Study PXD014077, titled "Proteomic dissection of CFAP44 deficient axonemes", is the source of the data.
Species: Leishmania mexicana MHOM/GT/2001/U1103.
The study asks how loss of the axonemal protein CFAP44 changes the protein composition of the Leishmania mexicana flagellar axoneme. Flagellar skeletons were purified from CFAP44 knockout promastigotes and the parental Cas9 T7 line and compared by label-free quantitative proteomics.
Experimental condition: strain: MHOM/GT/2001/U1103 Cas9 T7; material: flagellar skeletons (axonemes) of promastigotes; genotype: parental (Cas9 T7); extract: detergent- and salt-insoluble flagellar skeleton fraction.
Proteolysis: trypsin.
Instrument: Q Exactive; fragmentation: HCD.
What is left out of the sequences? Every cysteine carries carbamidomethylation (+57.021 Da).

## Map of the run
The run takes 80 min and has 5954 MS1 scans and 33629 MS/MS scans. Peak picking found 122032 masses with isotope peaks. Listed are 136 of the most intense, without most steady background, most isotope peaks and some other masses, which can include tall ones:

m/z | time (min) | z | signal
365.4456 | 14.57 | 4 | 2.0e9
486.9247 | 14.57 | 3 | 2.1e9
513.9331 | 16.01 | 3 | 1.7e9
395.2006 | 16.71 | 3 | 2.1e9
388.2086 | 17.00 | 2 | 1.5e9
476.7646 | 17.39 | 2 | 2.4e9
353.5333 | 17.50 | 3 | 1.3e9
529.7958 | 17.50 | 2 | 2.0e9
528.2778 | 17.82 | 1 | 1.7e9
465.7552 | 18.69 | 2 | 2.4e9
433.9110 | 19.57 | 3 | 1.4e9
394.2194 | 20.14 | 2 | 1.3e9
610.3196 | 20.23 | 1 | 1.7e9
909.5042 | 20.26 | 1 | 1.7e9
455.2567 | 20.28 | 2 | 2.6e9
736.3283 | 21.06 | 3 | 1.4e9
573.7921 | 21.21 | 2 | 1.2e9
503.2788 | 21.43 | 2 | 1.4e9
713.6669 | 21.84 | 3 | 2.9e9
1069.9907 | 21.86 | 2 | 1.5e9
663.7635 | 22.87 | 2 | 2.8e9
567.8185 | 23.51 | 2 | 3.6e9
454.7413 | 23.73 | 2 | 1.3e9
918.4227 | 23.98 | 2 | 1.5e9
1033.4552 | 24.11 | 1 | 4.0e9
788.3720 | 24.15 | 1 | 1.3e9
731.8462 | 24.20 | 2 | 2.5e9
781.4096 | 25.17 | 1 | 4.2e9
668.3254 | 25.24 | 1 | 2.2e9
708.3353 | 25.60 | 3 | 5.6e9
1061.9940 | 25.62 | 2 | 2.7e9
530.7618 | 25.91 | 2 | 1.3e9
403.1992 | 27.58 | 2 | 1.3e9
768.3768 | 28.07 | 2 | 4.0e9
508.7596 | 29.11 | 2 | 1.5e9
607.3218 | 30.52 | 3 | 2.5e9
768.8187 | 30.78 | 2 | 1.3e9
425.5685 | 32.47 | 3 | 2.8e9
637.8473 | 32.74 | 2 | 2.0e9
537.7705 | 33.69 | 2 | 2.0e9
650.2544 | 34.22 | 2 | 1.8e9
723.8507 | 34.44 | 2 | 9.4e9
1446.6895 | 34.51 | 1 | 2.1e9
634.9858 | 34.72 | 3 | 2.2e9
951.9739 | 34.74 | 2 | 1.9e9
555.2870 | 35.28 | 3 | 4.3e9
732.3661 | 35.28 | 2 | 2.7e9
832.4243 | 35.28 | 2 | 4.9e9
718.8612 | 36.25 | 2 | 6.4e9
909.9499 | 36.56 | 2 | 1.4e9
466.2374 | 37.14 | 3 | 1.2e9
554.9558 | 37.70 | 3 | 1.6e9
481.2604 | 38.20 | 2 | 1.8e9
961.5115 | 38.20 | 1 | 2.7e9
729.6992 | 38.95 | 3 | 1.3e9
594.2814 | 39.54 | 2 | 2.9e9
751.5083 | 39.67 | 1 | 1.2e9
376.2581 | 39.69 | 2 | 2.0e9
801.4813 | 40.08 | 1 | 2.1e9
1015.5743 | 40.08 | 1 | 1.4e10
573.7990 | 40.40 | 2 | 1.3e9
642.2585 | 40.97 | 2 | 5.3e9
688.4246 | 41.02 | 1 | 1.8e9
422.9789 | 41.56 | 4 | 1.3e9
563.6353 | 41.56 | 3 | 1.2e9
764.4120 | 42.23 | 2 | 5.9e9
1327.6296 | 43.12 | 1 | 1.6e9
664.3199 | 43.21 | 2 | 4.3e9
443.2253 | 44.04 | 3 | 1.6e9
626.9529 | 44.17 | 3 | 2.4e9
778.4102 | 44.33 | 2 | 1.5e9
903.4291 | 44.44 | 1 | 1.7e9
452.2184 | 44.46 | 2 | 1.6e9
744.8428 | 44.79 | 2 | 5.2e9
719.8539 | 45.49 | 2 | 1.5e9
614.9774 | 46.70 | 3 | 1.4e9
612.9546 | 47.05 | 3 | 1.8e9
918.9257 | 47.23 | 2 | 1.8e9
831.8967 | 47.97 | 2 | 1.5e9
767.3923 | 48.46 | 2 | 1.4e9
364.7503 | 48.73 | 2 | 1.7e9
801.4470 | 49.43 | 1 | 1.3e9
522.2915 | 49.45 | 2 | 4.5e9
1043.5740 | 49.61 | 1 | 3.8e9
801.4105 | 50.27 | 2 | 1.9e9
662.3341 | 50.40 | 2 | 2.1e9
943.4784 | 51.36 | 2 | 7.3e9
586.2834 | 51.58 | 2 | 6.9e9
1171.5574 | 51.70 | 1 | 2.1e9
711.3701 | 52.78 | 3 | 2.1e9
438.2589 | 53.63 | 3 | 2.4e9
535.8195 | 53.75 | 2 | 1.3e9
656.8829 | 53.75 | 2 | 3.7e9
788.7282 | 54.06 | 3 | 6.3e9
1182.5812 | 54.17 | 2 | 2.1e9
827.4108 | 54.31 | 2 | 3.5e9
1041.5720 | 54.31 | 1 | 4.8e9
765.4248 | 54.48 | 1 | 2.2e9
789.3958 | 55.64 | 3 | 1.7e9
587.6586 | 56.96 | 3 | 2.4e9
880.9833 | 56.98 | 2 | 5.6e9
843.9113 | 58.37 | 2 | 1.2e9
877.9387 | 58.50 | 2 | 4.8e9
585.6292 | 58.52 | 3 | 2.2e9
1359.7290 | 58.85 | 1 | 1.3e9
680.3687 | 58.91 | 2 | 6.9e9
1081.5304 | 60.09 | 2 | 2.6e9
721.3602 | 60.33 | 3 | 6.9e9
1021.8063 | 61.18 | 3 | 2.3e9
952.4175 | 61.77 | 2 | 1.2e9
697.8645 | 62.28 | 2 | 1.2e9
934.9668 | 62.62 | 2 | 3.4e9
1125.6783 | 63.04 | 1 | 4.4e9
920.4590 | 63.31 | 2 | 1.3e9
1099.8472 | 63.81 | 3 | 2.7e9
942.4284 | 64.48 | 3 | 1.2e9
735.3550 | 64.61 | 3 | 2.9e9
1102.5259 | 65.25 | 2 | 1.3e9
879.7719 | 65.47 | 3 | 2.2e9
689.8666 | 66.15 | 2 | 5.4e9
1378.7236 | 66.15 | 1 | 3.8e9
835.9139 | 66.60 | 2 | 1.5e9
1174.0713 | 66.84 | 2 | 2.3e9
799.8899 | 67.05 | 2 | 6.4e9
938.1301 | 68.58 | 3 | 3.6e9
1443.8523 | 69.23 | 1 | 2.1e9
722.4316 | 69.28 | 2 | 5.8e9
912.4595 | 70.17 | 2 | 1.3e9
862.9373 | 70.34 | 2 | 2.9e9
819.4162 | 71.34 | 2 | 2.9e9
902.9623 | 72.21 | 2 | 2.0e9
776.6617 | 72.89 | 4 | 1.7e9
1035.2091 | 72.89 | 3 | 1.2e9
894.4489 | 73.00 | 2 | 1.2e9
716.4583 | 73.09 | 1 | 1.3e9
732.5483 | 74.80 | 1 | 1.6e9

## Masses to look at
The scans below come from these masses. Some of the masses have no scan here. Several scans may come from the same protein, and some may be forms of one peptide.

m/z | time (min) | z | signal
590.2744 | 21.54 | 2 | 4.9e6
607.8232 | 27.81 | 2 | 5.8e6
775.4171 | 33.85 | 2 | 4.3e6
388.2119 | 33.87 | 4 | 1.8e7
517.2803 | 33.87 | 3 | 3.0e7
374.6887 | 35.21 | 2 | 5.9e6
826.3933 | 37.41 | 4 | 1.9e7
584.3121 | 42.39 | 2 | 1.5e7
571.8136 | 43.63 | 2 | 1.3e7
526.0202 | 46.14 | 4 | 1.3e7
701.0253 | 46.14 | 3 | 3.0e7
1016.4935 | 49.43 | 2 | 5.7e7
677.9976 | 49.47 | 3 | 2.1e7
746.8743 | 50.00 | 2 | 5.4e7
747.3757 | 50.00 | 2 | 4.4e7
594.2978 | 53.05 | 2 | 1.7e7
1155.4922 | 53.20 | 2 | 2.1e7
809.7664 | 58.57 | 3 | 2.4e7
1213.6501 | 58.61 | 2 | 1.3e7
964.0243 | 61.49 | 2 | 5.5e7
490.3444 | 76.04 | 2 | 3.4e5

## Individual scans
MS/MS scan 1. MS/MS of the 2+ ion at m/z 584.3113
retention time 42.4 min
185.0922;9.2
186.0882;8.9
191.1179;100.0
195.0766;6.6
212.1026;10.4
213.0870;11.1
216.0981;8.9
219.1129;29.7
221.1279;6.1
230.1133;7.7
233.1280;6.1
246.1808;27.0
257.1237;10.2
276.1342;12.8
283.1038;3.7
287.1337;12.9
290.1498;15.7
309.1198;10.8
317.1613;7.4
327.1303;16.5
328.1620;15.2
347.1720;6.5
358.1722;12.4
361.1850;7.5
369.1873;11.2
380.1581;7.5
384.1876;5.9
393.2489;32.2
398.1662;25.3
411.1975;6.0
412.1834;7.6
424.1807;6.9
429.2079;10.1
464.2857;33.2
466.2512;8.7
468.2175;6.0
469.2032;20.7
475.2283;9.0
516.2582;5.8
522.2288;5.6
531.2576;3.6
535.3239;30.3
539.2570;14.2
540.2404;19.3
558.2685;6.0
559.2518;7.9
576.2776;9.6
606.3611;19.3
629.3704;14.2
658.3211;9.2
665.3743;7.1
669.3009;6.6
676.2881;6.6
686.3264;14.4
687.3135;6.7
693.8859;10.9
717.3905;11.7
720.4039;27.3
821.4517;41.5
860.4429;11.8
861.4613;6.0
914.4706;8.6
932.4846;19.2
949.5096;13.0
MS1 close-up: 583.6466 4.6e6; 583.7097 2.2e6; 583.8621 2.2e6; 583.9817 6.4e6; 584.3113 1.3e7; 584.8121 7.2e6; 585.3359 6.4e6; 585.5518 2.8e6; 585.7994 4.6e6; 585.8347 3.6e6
Top candidate: AFQTNAAAFVK
Estimated confidence: 0.99
Protein: IgE-dependent histamine-releasing factor,putative (LMXM_24_1500, E9AWZ6)
What each peak is: a2 191.1179, y8 821.4517, y4 464.2857, y3 393.2489, y5 535.3239, b2 219.1129, y7 720.4039, y2 246.1808, y6 606.3611, y9-NH3 932.4846, int AAF 290.1498, int NAAA 328.1620, b7-H2O 686.3264, y9 949.5096, int TNA 287.1337, int FQ 276.1342, int TNAA 358.1722, int QT-H2O 212.1026, int NAA 257.1237, int NA 186.0882, int TN 216.0981, y9-H2O 2+ 466.2512, int QT 230.1133, int AAAF 361.1850, b7-NH3 687.3135, b3 347.1720

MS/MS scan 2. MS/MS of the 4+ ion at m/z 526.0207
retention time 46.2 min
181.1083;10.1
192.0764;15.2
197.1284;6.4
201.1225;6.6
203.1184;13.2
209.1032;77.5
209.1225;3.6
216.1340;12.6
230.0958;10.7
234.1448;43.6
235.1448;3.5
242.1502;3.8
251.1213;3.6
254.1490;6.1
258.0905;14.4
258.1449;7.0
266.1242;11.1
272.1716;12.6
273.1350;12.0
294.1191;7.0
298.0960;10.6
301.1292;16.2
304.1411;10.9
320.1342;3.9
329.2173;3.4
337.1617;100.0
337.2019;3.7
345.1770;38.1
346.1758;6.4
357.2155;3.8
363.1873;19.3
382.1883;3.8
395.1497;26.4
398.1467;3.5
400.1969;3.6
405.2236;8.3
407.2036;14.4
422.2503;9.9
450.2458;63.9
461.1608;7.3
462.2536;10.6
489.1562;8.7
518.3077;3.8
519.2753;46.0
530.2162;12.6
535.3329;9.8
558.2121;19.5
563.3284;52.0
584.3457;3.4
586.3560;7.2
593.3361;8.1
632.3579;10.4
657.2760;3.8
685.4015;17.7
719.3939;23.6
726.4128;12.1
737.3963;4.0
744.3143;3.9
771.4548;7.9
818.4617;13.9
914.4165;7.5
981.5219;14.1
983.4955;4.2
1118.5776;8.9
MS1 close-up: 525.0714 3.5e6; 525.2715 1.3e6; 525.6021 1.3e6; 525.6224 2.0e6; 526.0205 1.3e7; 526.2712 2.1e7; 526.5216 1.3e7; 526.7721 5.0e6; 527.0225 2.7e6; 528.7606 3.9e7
Top candidate: AHQLLYPCHYVSLGVESK
Estimated confidence: 0.99
Protein: EFHB C-terminal EF-hand domain-containing protein (LMXM_36_3330, E9ATB2)
What each peak is: b3 337.1617, b2 209.1032, b4 450.2458, b5 563.3284, y5 519.2753, y2 234.1448, y3-H2O 345.1770, int PCH 395.1497, y7 719.3939, int YPCH 558.2121, y3 363.1873, int HY 301.1292, int PC 258.0905, y9 981.5219, y8 818.4617, y2-H2O 216.1340, int HY-CO 273.1350, int HQ 266.1242, int PC-CO 230.0958, y4 462.2536, int CH 298.0960, y6 632.3579, a2 181.1083, a4 422.2503, a5 535.3329, y10 1118.5776, int CHY 461.1608, int SLG 258.1449, int SL 201.1225, int PCHYVS 744.3143, b3-NH3 320.1342, int QL 242.1502, int VSLG 357.2155, int HYV 400.1969

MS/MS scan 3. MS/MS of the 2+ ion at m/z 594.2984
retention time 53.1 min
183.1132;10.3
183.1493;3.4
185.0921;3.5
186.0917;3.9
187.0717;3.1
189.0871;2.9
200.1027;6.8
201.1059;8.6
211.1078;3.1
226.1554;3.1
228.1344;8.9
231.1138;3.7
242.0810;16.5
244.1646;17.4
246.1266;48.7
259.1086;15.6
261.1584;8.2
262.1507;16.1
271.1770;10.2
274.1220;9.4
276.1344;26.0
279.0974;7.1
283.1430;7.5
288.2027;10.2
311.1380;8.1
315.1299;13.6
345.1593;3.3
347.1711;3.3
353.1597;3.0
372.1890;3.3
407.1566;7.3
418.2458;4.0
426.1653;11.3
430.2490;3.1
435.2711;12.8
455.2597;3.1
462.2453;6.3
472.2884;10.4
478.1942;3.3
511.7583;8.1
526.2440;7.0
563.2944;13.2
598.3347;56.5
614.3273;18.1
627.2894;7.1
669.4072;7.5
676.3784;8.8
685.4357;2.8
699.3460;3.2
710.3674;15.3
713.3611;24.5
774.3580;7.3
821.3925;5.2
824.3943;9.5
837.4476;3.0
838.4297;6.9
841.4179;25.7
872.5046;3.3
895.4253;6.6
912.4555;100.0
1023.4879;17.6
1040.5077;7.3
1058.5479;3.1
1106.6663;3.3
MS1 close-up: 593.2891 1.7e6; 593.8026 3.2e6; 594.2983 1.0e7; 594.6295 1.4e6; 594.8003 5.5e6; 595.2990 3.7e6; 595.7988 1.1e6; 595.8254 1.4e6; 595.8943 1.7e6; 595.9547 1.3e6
Top candidate: FQAQDYFLR
Estimated confidence: 0.99
Protein: Soluble n-ethylmaleimide sensitive factor,putative (LMXM_20_1690, E9AUV0)
What each peak is: y7 912.4555, y4 598.3347, b2 276.1344, y6 841.4179, y5 713.3611, y8-NH3 1023.4879, b2-NH3 259.1086, int AQD 315.1299, y3 435.2711, int DYF 426.1653, y2 288.2027, y2-NH3 271.1770, y6-NH3 824.3943, int FL 261.1584, y8-H2O 2+ 511.7583, int YF 311.1380, int YF-CO 283.1430, y8 1040.5077, int QDY 407.1566, int DY 279.0974, int QA 200.1027, y7-NH3 895.4253, y3-NH3 418.2458, int AQDY 478.1942, b3 347.1711

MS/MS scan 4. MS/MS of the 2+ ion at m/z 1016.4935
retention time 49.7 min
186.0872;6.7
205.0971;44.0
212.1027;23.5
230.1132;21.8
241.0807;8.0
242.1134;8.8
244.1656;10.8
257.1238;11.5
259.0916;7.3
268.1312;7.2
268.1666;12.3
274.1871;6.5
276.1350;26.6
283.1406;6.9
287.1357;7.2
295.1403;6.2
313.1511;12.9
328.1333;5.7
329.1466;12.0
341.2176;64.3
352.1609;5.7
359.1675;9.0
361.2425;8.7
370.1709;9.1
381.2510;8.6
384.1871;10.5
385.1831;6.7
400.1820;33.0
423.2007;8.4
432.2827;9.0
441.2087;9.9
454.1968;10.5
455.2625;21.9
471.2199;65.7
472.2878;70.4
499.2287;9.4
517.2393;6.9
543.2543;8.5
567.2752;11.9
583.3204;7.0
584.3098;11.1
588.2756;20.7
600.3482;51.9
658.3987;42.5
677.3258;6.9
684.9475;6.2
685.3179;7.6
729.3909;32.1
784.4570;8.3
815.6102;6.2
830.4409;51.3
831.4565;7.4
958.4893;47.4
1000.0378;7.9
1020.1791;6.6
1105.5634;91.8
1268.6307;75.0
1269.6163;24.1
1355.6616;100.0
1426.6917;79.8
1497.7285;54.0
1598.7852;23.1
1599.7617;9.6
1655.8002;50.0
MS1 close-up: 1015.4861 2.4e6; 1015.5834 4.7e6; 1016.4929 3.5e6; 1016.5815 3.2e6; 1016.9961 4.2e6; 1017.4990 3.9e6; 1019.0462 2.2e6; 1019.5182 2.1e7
Top candidate: FGATGTAASYFQTEQPTVR
Estimated confidence: 0.99
Protein: EFHB C-terminal EF-hand domain-containing protein (LMXM_36_3330, E9ATB2)
What each peak is: y11 1355.6616, y9 1105.5634, y12 1426.6917, y10 1268.6307, y4 472.2878, y13 1497.7285, y5 600.3482, y7 830.4409, y15 1655.8002, y8 958.4893, b2 205.0971, y6 729.3909, b3 276.1350, int QT-H2O 212.1027, y14 1598.7852, y4-NH3 455.2625, int QT 230.1132, b7-H2O 588.2756, b4-H2O 359.1675, int GATG 287.1357, y5-NH3 583.3204, b8 677.3258, b6-H2O 517.2393, y2 274.1871

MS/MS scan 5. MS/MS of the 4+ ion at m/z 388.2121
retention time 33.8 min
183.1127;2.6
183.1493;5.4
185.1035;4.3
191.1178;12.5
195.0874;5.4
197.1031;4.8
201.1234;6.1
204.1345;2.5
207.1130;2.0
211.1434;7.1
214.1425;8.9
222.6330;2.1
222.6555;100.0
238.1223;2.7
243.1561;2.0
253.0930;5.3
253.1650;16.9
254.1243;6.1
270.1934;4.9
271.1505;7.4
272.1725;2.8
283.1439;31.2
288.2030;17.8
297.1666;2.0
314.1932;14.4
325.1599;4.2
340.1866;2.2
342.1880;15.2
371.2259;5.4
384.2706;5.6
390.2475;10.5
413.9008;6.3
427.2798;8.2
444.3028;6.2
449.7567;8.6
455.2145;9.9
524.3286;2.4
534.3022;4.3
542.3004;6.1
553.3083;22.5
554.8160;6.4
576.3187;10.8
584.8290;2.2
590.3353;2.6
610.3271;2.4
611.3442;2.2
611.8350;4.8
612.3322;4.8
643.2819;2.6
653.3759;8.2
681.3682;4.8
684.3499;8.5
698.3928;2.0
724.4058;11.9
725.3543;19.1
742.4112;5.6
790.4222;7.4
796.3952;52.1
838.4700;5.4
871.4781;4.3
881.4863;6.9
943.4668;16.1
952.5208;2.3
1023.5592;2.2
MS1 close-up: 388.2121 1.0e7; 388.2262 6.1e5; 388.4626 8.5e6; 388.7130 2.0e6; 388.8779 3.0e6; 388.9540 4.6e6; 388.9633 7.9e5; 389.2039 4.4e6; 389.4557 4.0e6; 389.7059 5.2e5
Top candidate: YFAGGRPLEDIRR
Estimated confidence: 0.90
Protein: EFHB C-terminal EF-hand domain-containing protein (LMXM_36_3330, E9ATB2)
What each peak is: y3 2+ 222.6555, a2 283.1439, int AGGR 342.1880, y2-NH3 314.1932, y10-NH3 2+ 576.3187, int PLED 455.2145, y3-NH3 2+ 214.1425, y7 2+ 449.7567, y3-NH3 427.2798, int GGR 271.1505, y7-NH3 881.4863, y11 3+ 413.9008, y3 444.3028, y4-NH3 542.3004, y11-NH3 2+ M+1 612.3322, y11-NH3 2+ 611.8350, y10 2+ 584.8290, int PLE 340.1866, y11-H2O 2+ 611.3442

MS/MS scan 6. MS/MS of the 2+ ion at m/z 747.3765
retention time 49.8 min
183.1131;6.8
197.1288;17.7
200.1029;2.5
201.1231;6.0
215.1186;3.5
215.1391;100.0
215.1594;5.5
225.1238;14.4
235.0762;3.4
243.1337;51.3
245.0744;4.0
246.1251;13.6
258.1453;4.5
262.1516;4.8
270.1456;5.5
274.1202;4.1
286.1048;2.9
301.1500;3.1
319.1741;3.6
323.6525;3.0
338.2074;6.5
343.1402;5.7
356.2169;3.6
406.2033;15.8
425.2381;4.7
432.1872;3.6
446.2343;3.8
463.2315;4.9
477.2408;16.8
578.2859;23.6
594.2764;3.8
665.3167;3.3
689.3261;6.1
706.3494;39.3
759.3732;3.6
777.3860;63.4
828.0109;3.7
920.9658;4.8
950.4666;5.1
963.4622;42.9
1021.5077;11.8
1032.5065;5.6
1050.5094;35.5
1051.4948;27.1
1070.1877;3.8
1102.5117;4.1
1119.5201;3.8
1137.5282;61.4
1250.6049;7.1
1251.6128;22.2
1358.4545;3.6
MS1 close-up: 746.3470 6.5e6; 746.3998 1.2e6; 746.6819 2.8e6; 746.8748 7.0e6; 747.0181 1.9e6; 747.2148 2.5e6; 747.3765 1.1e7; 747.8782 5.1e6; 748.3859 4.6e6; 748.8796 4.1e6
Top candidate: ELLSSWAQTASGSR at M+1
Estimated confidence: 0.99
Protein: EFHB C-terminal EF-hand domain-containing protein (LMXM_36_3330, E9ATB2)
What each peak is: a2 215.1391, y8 777.3860, y11 1137.5282, b2 243.1337, y9 963.4622, y7 706.3494, y10 1050.5094, y6 578.2859, y12 M+1 1251.6128, y5 477.2408, y4 406.2033, b2-H2O 225.1238, int SW-CO 246.1251, y12 1250.6049, int LS-H2O 183.1131, b3-H2O 338.2074, y7-NH3 689.3261, int LS 201.1231, y2 262.1516, b4-H2O 425.2381, int SW 274.1202, y11-H2O 1119.5201, y3 319.1741, b3 356.2169, int SSWA 432.1872, y8-H2O 759.3732, int AQT 301.1500, int AQ 200.1029

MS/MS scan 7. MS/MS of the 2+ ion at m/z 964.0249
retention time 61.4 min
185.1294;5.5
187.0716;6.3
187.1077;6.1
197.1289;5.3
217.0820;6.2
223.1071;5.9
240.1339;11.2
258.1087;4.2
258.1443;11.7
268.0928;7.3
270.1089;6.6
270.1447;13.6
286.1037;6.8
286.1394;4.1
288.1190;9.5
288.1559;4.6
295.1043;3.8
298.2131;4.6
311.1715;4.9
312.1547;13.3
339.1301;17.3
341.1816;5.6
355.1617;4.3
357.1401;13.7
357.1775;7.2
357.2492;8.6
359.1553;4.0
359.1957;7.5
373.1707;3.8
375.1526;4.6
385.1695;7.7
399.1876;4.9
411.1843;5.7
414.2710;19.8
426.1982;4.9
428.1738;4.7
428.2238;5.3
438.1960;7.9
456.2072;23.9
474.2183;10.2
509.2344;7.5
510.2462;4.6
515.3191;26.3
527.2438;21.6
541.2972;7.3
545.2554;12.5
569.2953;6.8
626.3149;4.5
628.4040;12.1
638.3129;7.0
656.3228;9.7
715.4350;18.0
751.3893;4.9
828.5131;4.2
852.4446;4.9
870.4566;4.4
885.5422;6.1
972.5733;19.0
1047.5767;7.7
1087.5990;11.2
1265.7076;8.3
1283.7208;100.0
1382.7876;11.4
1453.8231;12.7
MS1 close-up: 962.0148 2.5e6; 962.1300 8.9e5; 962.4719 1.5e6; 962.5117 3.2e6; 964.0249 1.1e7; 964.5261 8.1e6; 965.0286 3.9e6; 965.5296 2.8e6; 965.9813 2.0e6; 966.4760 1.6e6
Top candidate: ADTSVAVPVDSGLSLTGPLK
Estimated confidence: 0.99
Protein: EFHB C-terminal EF-hand domain-containing protein (LMXM_36_3330, E9ATB2)
What each peak is: y13 1283.7208, y5 515.3191, b5-H2O 456.2072, b6-H2O 527.2438, y4 414.2710, y10 972.5733, y7 715.4350, b4-H2O 357.1401, int TSV-H2O 270.1447, int PVD 312.1547, y15 1453.8231, b6 545.2554, y6 628.4040, int SVA 258.1443, y14 1382.7876, int SVA-H2O 240.1339, y11 1087.5990, b5 474.2183, b3 288.1190, y3 357.2492, y13-H2O 1265.7076, int TSVA 359.1957, int PVDSGL 569.2953, b3-H2O 270.1089, b2 187.0716, int DT 217.0820, int SV 187.1077, y9 885.5422, int VP 197.1289, int PVDS 399.1876, int TSV 288.1559, b4 375.1526, b7-H2O 626.3149, y8 828.5131, int VDSG 359.1553, int DSGL 373.1707

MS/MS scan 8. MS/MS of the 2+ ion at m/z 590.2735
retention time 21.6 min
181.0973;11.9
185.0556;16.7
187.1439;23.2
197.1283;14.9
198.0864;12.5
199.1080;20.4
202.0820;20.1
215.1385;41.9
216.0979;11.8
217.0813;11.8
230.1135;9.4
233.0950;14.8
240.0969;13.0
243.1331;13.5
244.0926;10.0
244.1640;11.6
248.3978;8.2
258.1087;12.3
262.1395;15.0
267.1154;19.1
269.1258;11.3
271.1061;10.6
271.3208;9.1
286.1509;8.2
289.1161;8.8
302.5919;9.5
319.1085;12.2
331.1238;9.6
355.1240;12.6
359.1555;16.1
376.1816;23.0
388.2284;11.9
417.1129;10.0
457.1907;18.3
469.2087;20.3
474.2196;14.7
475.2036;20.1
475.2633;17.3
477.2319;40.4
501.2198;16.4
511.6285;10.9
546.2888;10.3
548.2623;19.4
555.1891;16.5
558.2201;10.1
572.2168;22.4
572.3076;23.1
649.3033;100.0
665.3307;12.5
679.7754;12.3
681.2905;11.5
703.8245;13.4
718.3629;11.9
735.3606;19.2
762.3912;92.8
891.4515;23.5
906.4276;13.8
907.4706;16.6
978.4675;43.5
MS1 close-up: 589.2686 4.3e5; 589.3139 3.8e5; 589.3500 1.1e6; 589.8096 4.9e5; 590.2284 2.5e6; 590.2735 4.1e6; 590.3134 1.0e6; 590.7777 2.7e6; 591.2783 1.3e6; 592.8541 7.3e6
Top candidate: SNSELTCVNR
Estimated confidence: 0.99
Protein: Uncharacterized protein (LMXM_11_0010, E9ANE7)
What each peak is: y5 649.3033, y6 762.3912, y8 978.4675, y7 891.4515, b2 202.0820, y4 548.2623, b2-NH3 185.0556, y3 388.2284, b3-H2O 271.1061, int NSE 331.1238, b3 289.1161

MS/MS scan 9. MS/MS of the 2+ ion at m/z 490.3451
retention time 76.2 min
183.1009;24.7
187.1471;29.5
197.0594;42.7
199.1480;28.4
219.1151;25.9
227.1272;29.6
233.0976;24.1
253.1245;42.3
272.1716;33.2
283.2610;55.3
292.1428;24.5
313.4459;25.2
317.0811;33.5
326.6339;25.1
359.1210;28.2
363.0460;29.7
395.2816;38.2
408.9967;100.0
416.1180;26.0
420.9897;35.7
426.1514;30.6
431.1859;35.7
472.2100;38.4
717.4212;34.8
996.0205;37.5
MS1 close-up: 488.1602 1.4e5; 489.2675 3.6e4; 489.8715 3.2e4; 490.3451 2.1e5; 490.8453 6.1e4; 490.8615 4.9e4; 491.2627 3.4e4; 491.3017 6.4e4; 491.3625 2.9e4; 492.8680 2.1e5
Top candidate: not identified

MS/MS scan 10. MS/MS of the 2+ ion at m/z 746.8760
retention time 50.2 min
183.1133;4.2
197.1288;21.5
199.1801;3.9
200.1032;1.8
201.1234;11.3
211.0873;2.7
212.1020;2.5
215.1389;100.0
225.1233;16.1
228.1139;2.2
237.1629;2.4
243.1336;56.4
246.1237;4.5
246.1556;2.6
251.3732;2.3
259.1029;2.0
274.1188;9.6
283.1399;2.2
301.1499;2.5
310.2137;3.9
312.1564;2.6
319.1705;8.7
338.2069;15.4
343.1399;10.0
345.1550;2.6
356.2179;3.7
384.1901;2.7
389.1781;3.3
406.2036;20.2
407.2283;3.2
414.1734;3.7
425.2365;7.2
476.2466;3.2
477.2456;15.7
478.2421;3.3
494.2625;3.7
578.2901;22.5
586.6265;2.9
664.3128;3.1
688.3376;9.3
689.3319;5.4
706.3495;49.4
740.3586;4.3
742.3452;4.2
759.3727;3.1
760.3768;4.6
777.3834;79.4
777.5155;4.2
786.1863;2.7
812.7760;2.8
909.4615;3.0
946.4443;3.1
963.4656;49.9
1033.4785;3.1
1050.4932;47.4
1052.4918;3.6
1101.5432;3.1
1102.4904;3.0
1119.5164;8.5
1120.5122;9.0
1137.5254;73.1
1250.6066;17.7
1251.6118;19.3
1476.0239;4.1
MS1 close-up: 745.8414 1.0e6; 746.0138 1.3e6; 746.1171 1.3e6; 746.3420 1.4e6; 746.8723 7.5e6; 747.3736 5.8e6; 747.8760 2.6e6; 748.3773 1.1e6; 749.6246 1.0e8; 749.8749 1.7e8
Top candidate: ELLSSWAQTASGSR
Estimated confidence: 0.99
Protein: EFHB C-terminal EF-hand domain-containing protein (LMXM_36_3330, E9ATB2)
What each peak is: a2 215.1389, y8 777.3834, y11 1137.5254, b2 243.1336, y9 963.4656, y7 706.3495, y10 1050.4932, y6 578.2901, y4 406.2036, y12 M+1 1251.6118, y12 1250.6066, b2-H2O 225.1233, y5 477.2456, b3-H2O 338.2069, int LS 201.1234, int SW 274.1188, y7-H2O 688.3376, y11-NH3 1120.5122, y3 319.1705, y11-H2O 1119.5164, b4-H2O 425.2365, int SW-CO 246.1237, int LS-H2O 183.1133, b3 356.2179, y4-NH3 389.1781, y8-H2O 759.3727, y10-NH3 1033.4785, y9-NH3 946.4443, int SWA 345.1550, int AQT 301.1499, int AQT-H2O 283.1399, int AQ 200.1032

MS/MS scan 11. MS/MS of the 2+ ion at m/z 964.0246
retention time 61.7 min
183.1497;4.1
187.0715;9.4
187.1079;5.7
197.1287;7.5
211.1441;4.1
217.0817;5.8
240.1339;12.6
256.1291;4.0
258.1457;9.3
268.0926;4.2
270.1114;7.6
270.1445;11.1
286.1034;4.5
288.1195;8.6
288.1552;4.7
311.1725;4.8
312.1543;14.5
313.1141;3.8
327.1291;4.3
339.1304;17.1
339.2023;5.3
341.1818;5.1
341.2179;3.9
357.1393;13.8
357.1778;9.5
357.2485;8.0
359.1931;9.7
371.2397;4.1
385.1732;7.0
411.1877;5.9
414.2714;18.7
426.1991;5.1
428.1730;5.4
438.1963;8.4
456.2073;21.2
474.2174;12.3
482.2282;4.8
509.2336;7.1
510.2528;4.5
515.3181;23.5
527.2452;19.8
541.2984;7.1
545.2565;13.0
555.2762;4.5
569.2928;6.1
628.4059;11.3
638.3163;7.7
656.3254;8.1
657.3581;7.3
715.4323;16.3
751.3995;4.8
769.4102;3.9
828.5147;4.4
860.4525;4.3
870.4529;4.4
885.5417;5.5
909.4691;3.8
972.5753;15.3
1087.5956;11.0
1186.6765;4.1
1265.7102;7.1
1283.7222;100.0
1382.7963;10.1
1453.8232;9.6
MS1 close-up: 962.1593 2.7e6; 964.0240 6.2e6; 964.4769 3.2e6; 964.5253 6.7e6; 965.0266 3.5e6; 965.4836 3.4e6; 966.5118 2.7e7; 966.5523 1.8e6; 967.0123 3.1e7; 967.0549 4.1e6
Same precursor as scan 7 and at about the same time. Recurring here: scan 7's y7, y8, y9, y10, y11, y13, y14 and y15.
Top candidate: ADTSVAVPVDSGLSLTGPLK
Estimated confidence: 0.99
Protein: EFHB C-terminal EF-hand domain-containing protein (LMXM_36_3330, E9ATB2)
What each peak is: y13 1283.7222, y5 515.3181, b5-H2O 456.2073, b6-H2O 527.2452, y4 414.2714, y7 715.4323, y10 972.5753, int PVD 312.1543, b4-H2O 357.1393, b6 545.2565, int SVA-H2O 240.1339, b5 474.2174, y6 628.4059, int TSV-H2O 270.1445, y11 1087.5956, y14 1382.7963, int TSVA 359.1931, y15 1453.8232, b2 187.0715, int SVA 258.1457, b3 288.1195, y3 357.2485, b3-H2O 270.1114, int VP 197.1287, y13-H2O 1265.7102, int PVDSGL 569.2928, int DT 217.0817, int SV 187.1079, y9 885.5417, int TSV 288.1552, y8 828.5147, int PL 211.1441, y12 1186.6765, int PL-CO 183.1497, int TGP 256.1291

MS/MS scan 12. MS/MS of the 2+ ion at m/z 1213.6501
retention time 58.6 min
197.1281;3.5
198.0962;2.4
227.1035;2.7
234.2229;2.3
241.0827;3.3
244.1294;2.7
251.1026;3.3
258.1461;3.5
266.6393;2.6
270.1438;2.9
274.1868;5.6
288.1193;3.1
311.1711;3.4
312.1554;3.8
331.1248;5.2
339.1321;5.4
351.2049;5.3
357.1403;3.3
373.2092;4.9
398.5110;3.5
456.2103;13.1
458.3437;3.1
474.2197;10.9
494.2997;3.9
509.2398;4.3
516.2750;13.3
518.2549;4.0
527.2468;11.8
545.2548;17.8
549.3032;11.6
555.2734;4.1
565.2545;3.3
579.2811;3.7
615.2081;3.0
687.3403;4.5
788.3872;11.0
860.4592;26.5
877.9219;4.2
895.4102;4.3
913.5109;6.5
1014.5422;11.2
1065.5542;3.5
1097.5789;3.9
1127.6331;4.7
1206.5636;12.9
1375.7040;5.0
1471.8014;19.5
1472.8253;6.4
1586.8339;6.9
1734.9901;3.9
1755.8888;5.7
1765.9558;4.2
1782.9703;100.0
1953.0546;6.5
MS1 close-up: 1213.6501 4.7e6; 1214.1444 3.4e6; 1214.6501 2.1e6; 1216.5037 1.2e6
Against scan 7, this peptide measures about 499.25 Da heavier. Shared peaks include that scan's b3, b5 and b6. Shifted by that mass: scan 7's y4 to 913.5109 (y8 here), y6 to 1127.6331 (y10 here), y10 to 1471.8014 (y14 here), y11 to 1586.8339 (y15 here), y13 to 1782.9703 (y17 here).
Top candidate: ADTSVAVPVDSGLSLTGPLKDEVR
Estimated confidence: 0.90
Protein: EFHB C-terminal EF-hand domain-containing protein (LMXM_36_3330, E9ATB2)
What each peak is: y17 1782.9703, y14 1471.8014, b6 545.2548, b5-H2O 456.2103, b6-H2O 527.2468, y9 1014.5422, b5 474.2197, y15 1586.8339, y8 913.5109, y19 1953.0546, y2 274.1868, y10 1127.6331, y17-NH3 1765.9558, y4 518.2549, int PVD 312.1554, int VP 197.1281, int SVA 258.1461, b4-H2O 357.1403, b3 288.1193, int KD 244.1294

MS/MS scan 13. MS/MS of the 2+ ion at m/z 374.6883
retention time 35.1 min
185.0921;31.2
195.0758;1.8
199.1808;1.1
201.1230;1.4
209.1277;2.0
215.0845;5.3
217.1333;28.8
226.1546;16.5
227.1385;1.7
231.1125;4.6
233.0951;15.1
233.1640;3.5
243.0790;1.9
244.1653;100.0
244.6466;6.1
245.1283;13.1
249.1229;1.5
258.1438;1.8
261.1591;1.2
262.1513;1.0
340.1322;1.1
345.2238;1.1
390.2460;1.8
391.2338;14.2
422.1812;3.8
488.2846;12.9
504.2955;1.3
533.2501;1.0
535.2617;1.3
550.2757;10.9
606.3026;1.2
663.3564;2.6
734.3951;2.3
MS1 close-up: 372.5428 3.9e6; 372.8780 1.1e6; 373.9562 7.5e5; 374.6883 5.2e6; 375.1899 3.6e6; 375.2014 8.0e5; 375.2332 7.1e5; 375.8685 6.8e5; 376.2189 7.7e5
Top candidate: no reliable match

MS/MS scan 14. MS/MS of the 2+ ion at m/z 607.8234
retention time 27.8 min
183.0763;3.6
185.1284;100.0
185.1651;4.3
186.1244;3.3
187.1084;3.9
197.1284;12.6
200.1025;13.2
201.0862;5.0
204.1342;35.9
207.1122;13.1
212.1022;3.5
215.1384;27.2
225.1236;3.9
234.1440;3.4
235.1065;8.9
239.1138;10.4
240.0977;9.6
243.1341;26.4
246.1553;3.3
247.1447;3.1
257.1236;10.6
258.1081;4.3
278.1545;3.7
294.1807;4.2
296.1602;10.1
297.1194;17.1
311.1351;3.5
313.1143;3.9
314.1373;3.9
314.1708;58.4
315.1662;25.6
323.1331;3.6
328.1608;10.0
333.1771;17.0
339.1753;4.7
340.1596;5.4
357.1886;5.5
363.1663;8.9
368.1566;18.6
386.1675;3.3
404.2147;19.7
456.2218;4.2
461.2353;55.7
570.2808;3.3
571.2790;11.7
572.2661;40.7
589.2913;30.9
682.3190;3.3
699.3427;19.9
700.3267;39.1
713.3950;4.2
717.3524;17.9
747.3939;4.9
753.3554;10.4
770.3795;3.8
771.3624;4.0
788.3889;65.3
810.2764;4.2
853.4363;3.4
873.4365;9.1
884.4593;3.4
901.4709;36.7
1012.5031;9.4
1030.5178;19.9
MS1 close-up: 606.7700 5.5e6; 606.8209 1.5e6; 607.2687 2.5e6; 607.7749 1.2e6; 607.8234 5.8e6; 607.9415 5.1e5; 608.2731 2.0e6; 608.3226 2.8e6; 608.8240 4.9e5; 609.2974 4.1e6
Top candidate: ALELAQQGAEGK
Estimated confidence: 0.99
Protein: Ribosomal protein L22/L17-like protein (LMXM_22_0870, E9AVR9)
What each peak is: b2 185.1284, y8 788.3889, b3 314.1708, y5 461.2353, y6-NH3 572.2661, y7-NH3 700.3267, y9 901.4709, y2 204.1342, y6 589.2913, int LE-CO 215.1384, int LE 243.1341, y3-H2O 315.1662, y7-H2O 699.3427, y10 1030.5178, y4 404.2147, y7 717.3524, y3 333.1771, int AQ 200.1025, y6-H2O 571.2790, int QQ 257.1236, b3-H2O 296.1602, int AQQ 328.1608, int GAE-H2O 240.0977, y10-H2O 1012.5031, int AE 201.0862, int GAE 258.1081, y8-NH3 771.3624, int LE-H2O 225.1236, y2-NH3 187.1084, y8-H2O 770.3795, int AE-H2O 183.0763, y2-H2O 186.1244, int QGAE 386.1675

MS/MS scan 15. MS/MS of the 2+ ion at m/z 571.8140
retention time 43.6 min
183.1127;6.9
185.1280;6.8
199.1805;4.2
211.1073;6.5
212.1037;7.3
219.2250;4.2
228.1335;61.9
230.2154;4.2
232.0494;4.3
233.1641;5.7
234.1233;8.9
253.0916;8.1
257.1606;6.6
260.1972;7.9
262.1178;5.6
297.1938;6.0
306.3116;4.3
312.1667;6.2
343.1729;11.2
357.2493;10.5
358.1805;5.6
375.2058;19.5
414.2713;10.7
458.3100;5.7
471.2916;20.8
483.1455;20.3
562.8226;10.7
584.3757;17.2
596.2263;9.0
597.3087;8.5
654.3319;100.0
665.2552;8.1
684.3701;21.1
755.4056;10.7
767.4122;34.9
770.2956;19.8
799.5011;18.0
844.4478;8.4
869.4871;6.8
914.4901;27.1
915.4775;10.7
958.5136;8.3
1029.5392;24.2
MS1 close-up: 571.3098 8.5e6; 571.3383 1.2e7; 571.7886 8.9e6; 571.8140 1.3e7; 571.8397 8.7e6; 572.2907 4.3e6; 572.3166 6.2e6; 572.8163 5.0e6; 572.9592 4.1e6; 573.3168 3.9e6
Top candidate: IANEMLGGPLK
Estimated confidence: 0.85
Next best: INFIGGPGGPGR at M+1, 0.10
Protein: Soluble n-ethylmaleimide sensitive factor,putative (LMXM_20_1690, E9AUV0)
What each peak is under the best match: b6-H2O 654.3319, int LGG 228.1335, y10 1029.5392, y5 471.2916, y6 584.3757, y4 414.2713, y3 357.2493, y2 260.1972, int GGP 212.1037, b2 185.1280
Apparently also in the isolation window: RADLVEAIVR (2+), giving b3 343.1729, y4 458.3100, b6 684.3701, b7 755.4056, y7 799.5011

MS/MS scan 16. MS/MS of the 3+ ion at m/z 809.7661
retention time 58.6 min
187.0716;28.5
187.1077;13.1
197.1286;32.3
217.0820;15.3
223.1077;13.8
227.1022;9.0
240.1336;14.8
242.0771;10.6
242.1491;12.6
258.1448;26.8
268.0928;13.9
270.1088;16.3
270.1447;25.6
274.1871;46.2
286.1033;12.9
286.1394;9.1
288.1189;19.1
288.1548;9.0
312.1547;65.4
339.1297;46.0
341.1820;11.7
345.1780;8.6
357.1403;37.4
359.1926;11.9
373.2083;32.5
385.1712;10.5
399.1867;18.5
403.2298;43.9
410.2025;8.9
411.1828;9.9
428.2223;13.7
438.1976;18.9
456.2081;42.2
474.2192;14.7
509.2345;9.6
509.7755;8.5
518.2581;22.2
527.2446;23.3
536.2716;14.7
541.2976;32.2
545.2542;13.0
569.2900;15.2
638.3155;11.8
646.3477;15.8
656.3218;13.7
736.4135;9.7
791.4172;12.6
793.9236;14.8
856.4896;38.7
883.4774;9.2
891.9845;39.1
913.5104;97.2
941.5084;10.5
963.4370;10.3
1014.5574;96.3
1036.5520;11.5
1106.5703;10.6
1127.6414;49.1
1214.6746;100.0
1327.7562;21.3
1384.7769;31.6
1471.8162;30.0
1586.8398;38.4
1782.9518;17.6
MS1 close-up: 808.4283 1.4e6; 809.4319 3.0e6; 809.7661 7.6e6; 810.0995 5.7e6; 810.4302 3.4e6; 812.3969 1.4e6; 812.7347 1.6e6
Top candidate: ADTSVAVPVDSGLSLTGPLKDEVR at M+1
Estimated confidence: 0.99
Protein: EFHB C-terminal EF-hand domain-containing protein (LMXM_36_3330, E9ATB2)
What each peak is: y11 1214.6746, y8 913.5104, y9 1014.5574, int PVD 312.1547, y10 1127.6414, y2 274.1871, y3 403.2298, b5-H2O 456.2081, y17 2+ 891.9845, y7 856.4896, y15 1586.8398, b4-H2O 357.1403, int VP 197.1286, y13 1384.7769, y14 1471.8162, b2 187.0716, int SVA 258.1448, int TSV-H2O 270.1447, b6-H2O 527.2446, y4 518.2581, y12 1327.7562, b3 288.1189, int PVDS 399.1867, y17 1782.9518, b3-H2O 270.1088, y5 646.3477, int DT 217.0820, int PVDSGL 569.2900, y15 2+ 793.9236, int SVA-H2O 240.1336, b5 474.2192, int SV 187.1077, b6 545.2542, int TSVA 359.1926, y18 2+ 941.5084, y14 2+ 736.4135, y17-NH3 2+ 883.4774, int TSV 288.1548, int SGLS 345.1780

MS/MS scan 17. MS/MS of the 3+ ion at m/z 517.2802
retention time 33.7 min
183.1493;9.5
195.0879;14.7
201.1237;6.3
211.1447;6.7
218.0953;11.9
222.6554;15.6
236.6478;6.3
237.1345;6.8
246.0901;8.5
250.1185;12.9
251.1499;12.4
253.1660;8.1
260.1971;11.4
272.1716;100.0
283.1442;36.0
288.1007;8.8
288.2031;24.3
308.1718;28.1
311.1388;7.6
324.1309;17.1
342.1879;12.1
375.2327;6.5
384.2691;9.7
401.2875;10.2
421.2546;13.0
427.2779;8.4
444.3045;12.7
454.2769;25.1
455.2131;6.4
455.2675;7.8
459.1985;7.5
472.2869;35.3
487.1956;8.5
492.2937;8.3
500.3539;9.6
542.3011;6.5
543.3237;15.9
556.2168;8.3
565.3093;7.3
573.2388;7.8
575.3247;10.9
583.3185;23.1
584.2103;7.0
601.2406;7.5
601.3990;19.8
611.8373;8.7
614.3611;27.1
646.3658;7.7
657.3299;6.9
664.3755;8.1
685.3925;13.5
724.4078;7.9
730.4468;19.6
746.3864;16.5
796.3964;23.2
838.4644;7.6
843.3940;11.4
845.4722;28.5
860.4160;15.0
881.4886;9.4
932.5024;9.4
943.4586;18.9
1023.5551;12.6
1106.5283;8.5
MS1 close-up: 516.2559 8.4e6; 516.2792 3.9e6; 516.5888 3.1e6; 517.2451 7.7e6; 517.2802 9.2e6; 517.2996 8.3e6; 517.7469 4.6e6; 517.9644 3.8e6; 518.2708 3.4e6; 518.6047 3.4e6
Top candidate: YFAGGRPLEDIRR
Estimated confidence: 0.60
Next best: something unlisted, 0.40
Protein: EFHB C-terminal EF-hand domain-containing protein (LMXM_36_3330, E9ATB2), if the peptide is right
What each peak is: a2 283.1442, y3 2+ 222.6554, y3 444.3045, y7-NH3 881.4886, y11-NH3 2+ 611.8373, b10 1106.5283, y3-NH3 427.2779, b2 311.1388, y4-NH3 542.3011

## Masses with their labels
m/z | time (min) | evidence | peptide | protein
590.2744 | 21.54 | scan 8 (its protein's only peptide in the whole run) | SNSELTCVNR | Uncharacterized protein (E9ANE7) (rests on one peptide)
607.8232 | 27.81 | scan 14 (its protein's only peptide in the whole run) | ALELAQQGAEGK | Ribosomal protein L22/L17-like protein (E9AVR9) (rests on one peptide)
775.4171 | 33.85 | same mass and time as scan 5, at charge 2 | YFAGGRPLEDIRR | EFHB C-terminal EF-hand domain-containing protein (E9ATB2)
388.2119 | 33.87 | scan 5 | YFAGGRPLEDIRR | EFHB C-terminal EF-hand domain-containing protein (E9ATB2)
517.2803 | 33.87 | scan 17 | YFAGGRPLEDIRR (uncertain) | EFHB C-terminal EF-hand domain-containing protein (E9ATB2), if the peptide is right
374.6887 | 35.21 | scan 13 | not assigned | -
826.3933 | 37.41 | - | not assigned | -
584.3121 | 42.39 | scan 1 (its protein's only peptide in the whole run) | AFQTNAAAFVK | IgE-dependent histamine-releasing factor,putative (E9AWZ6) (rests on one peptide)
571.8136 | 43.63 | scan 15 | IANEMLGGPLK | Soluble n-ethylmaleimide sensitive factor,putative (E9AUV0)
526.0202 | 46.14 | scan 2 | AHQLLYPCHYVSLGVESK | EFHB C-terminal EF-hand domain-containing protein (E9ATB2)
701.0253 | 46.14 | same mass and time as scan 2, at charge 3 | AHQLLYPCHYVSLGVESK | EFHB C-terminal EF-hand domain-containing protein (E9ATB2)
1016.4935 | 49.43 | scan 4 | FGATGTAASYFQTEQPTVR | EFHB C-terminal EF-hand domain-containing protein (E9ATB2)
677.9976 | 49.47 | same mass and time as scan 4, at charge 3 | FGATGTAASYFQTEQPTVR | EFHB C-terminal EF-hand domain-containing protein (E9ATB2)
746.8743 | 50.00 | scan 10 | ELLSSWAQTASGSR | EFHB C-terminal EF-hand domain-containing protein (E9ATB2)
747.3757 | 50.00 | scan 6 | ELLSSWAQTASGSR at M+1 | EFHB C-terminal EF-hand domain-containing protein (E9ATB2)
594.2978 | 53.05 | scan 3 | FQAQDYFLR | Soluble n-ethylmaleimide sensitive factor,putative (E9AUV0)
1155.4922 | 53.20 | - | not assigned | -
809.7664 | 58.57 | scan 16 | ADTSVAVPVDSGLSLTGPLKDEVR at M+1 | EFHB C-terminal EF-hand domain-containing protein (E9ATB2)
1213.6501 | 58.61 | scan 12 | ADTSVAVPVDSGLSLTGPLKDEVR | EFHB C-terminal EF-hand domain-containing protein (E9ATB2)
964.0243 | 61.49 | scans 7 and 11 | ADTSVAVPVDSGLSLTGPLK | EFHB C-terminal EF-hand domain-containing protein (E9ATB2)
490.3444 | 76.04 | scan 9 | not assigned | -

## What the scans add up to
- Scans 2, 4, 5, 6, 7, 10, 11, 12 and 16: 6 peptides of EFHB C-terminal EF-hand domain-containing protein (LMXM_36_3330, E9ATB2). These scans cover residues 253-285 and 311-365 of its 408 residues. Scan 17 may belong here too.
- Scans 3 and 15: 2 peptides of Soluble n-ethylmaleimide sensitive factor,putative (LMXM_20_1690, E9AUV0). These scans cover residues 172-191 of its 282 residues.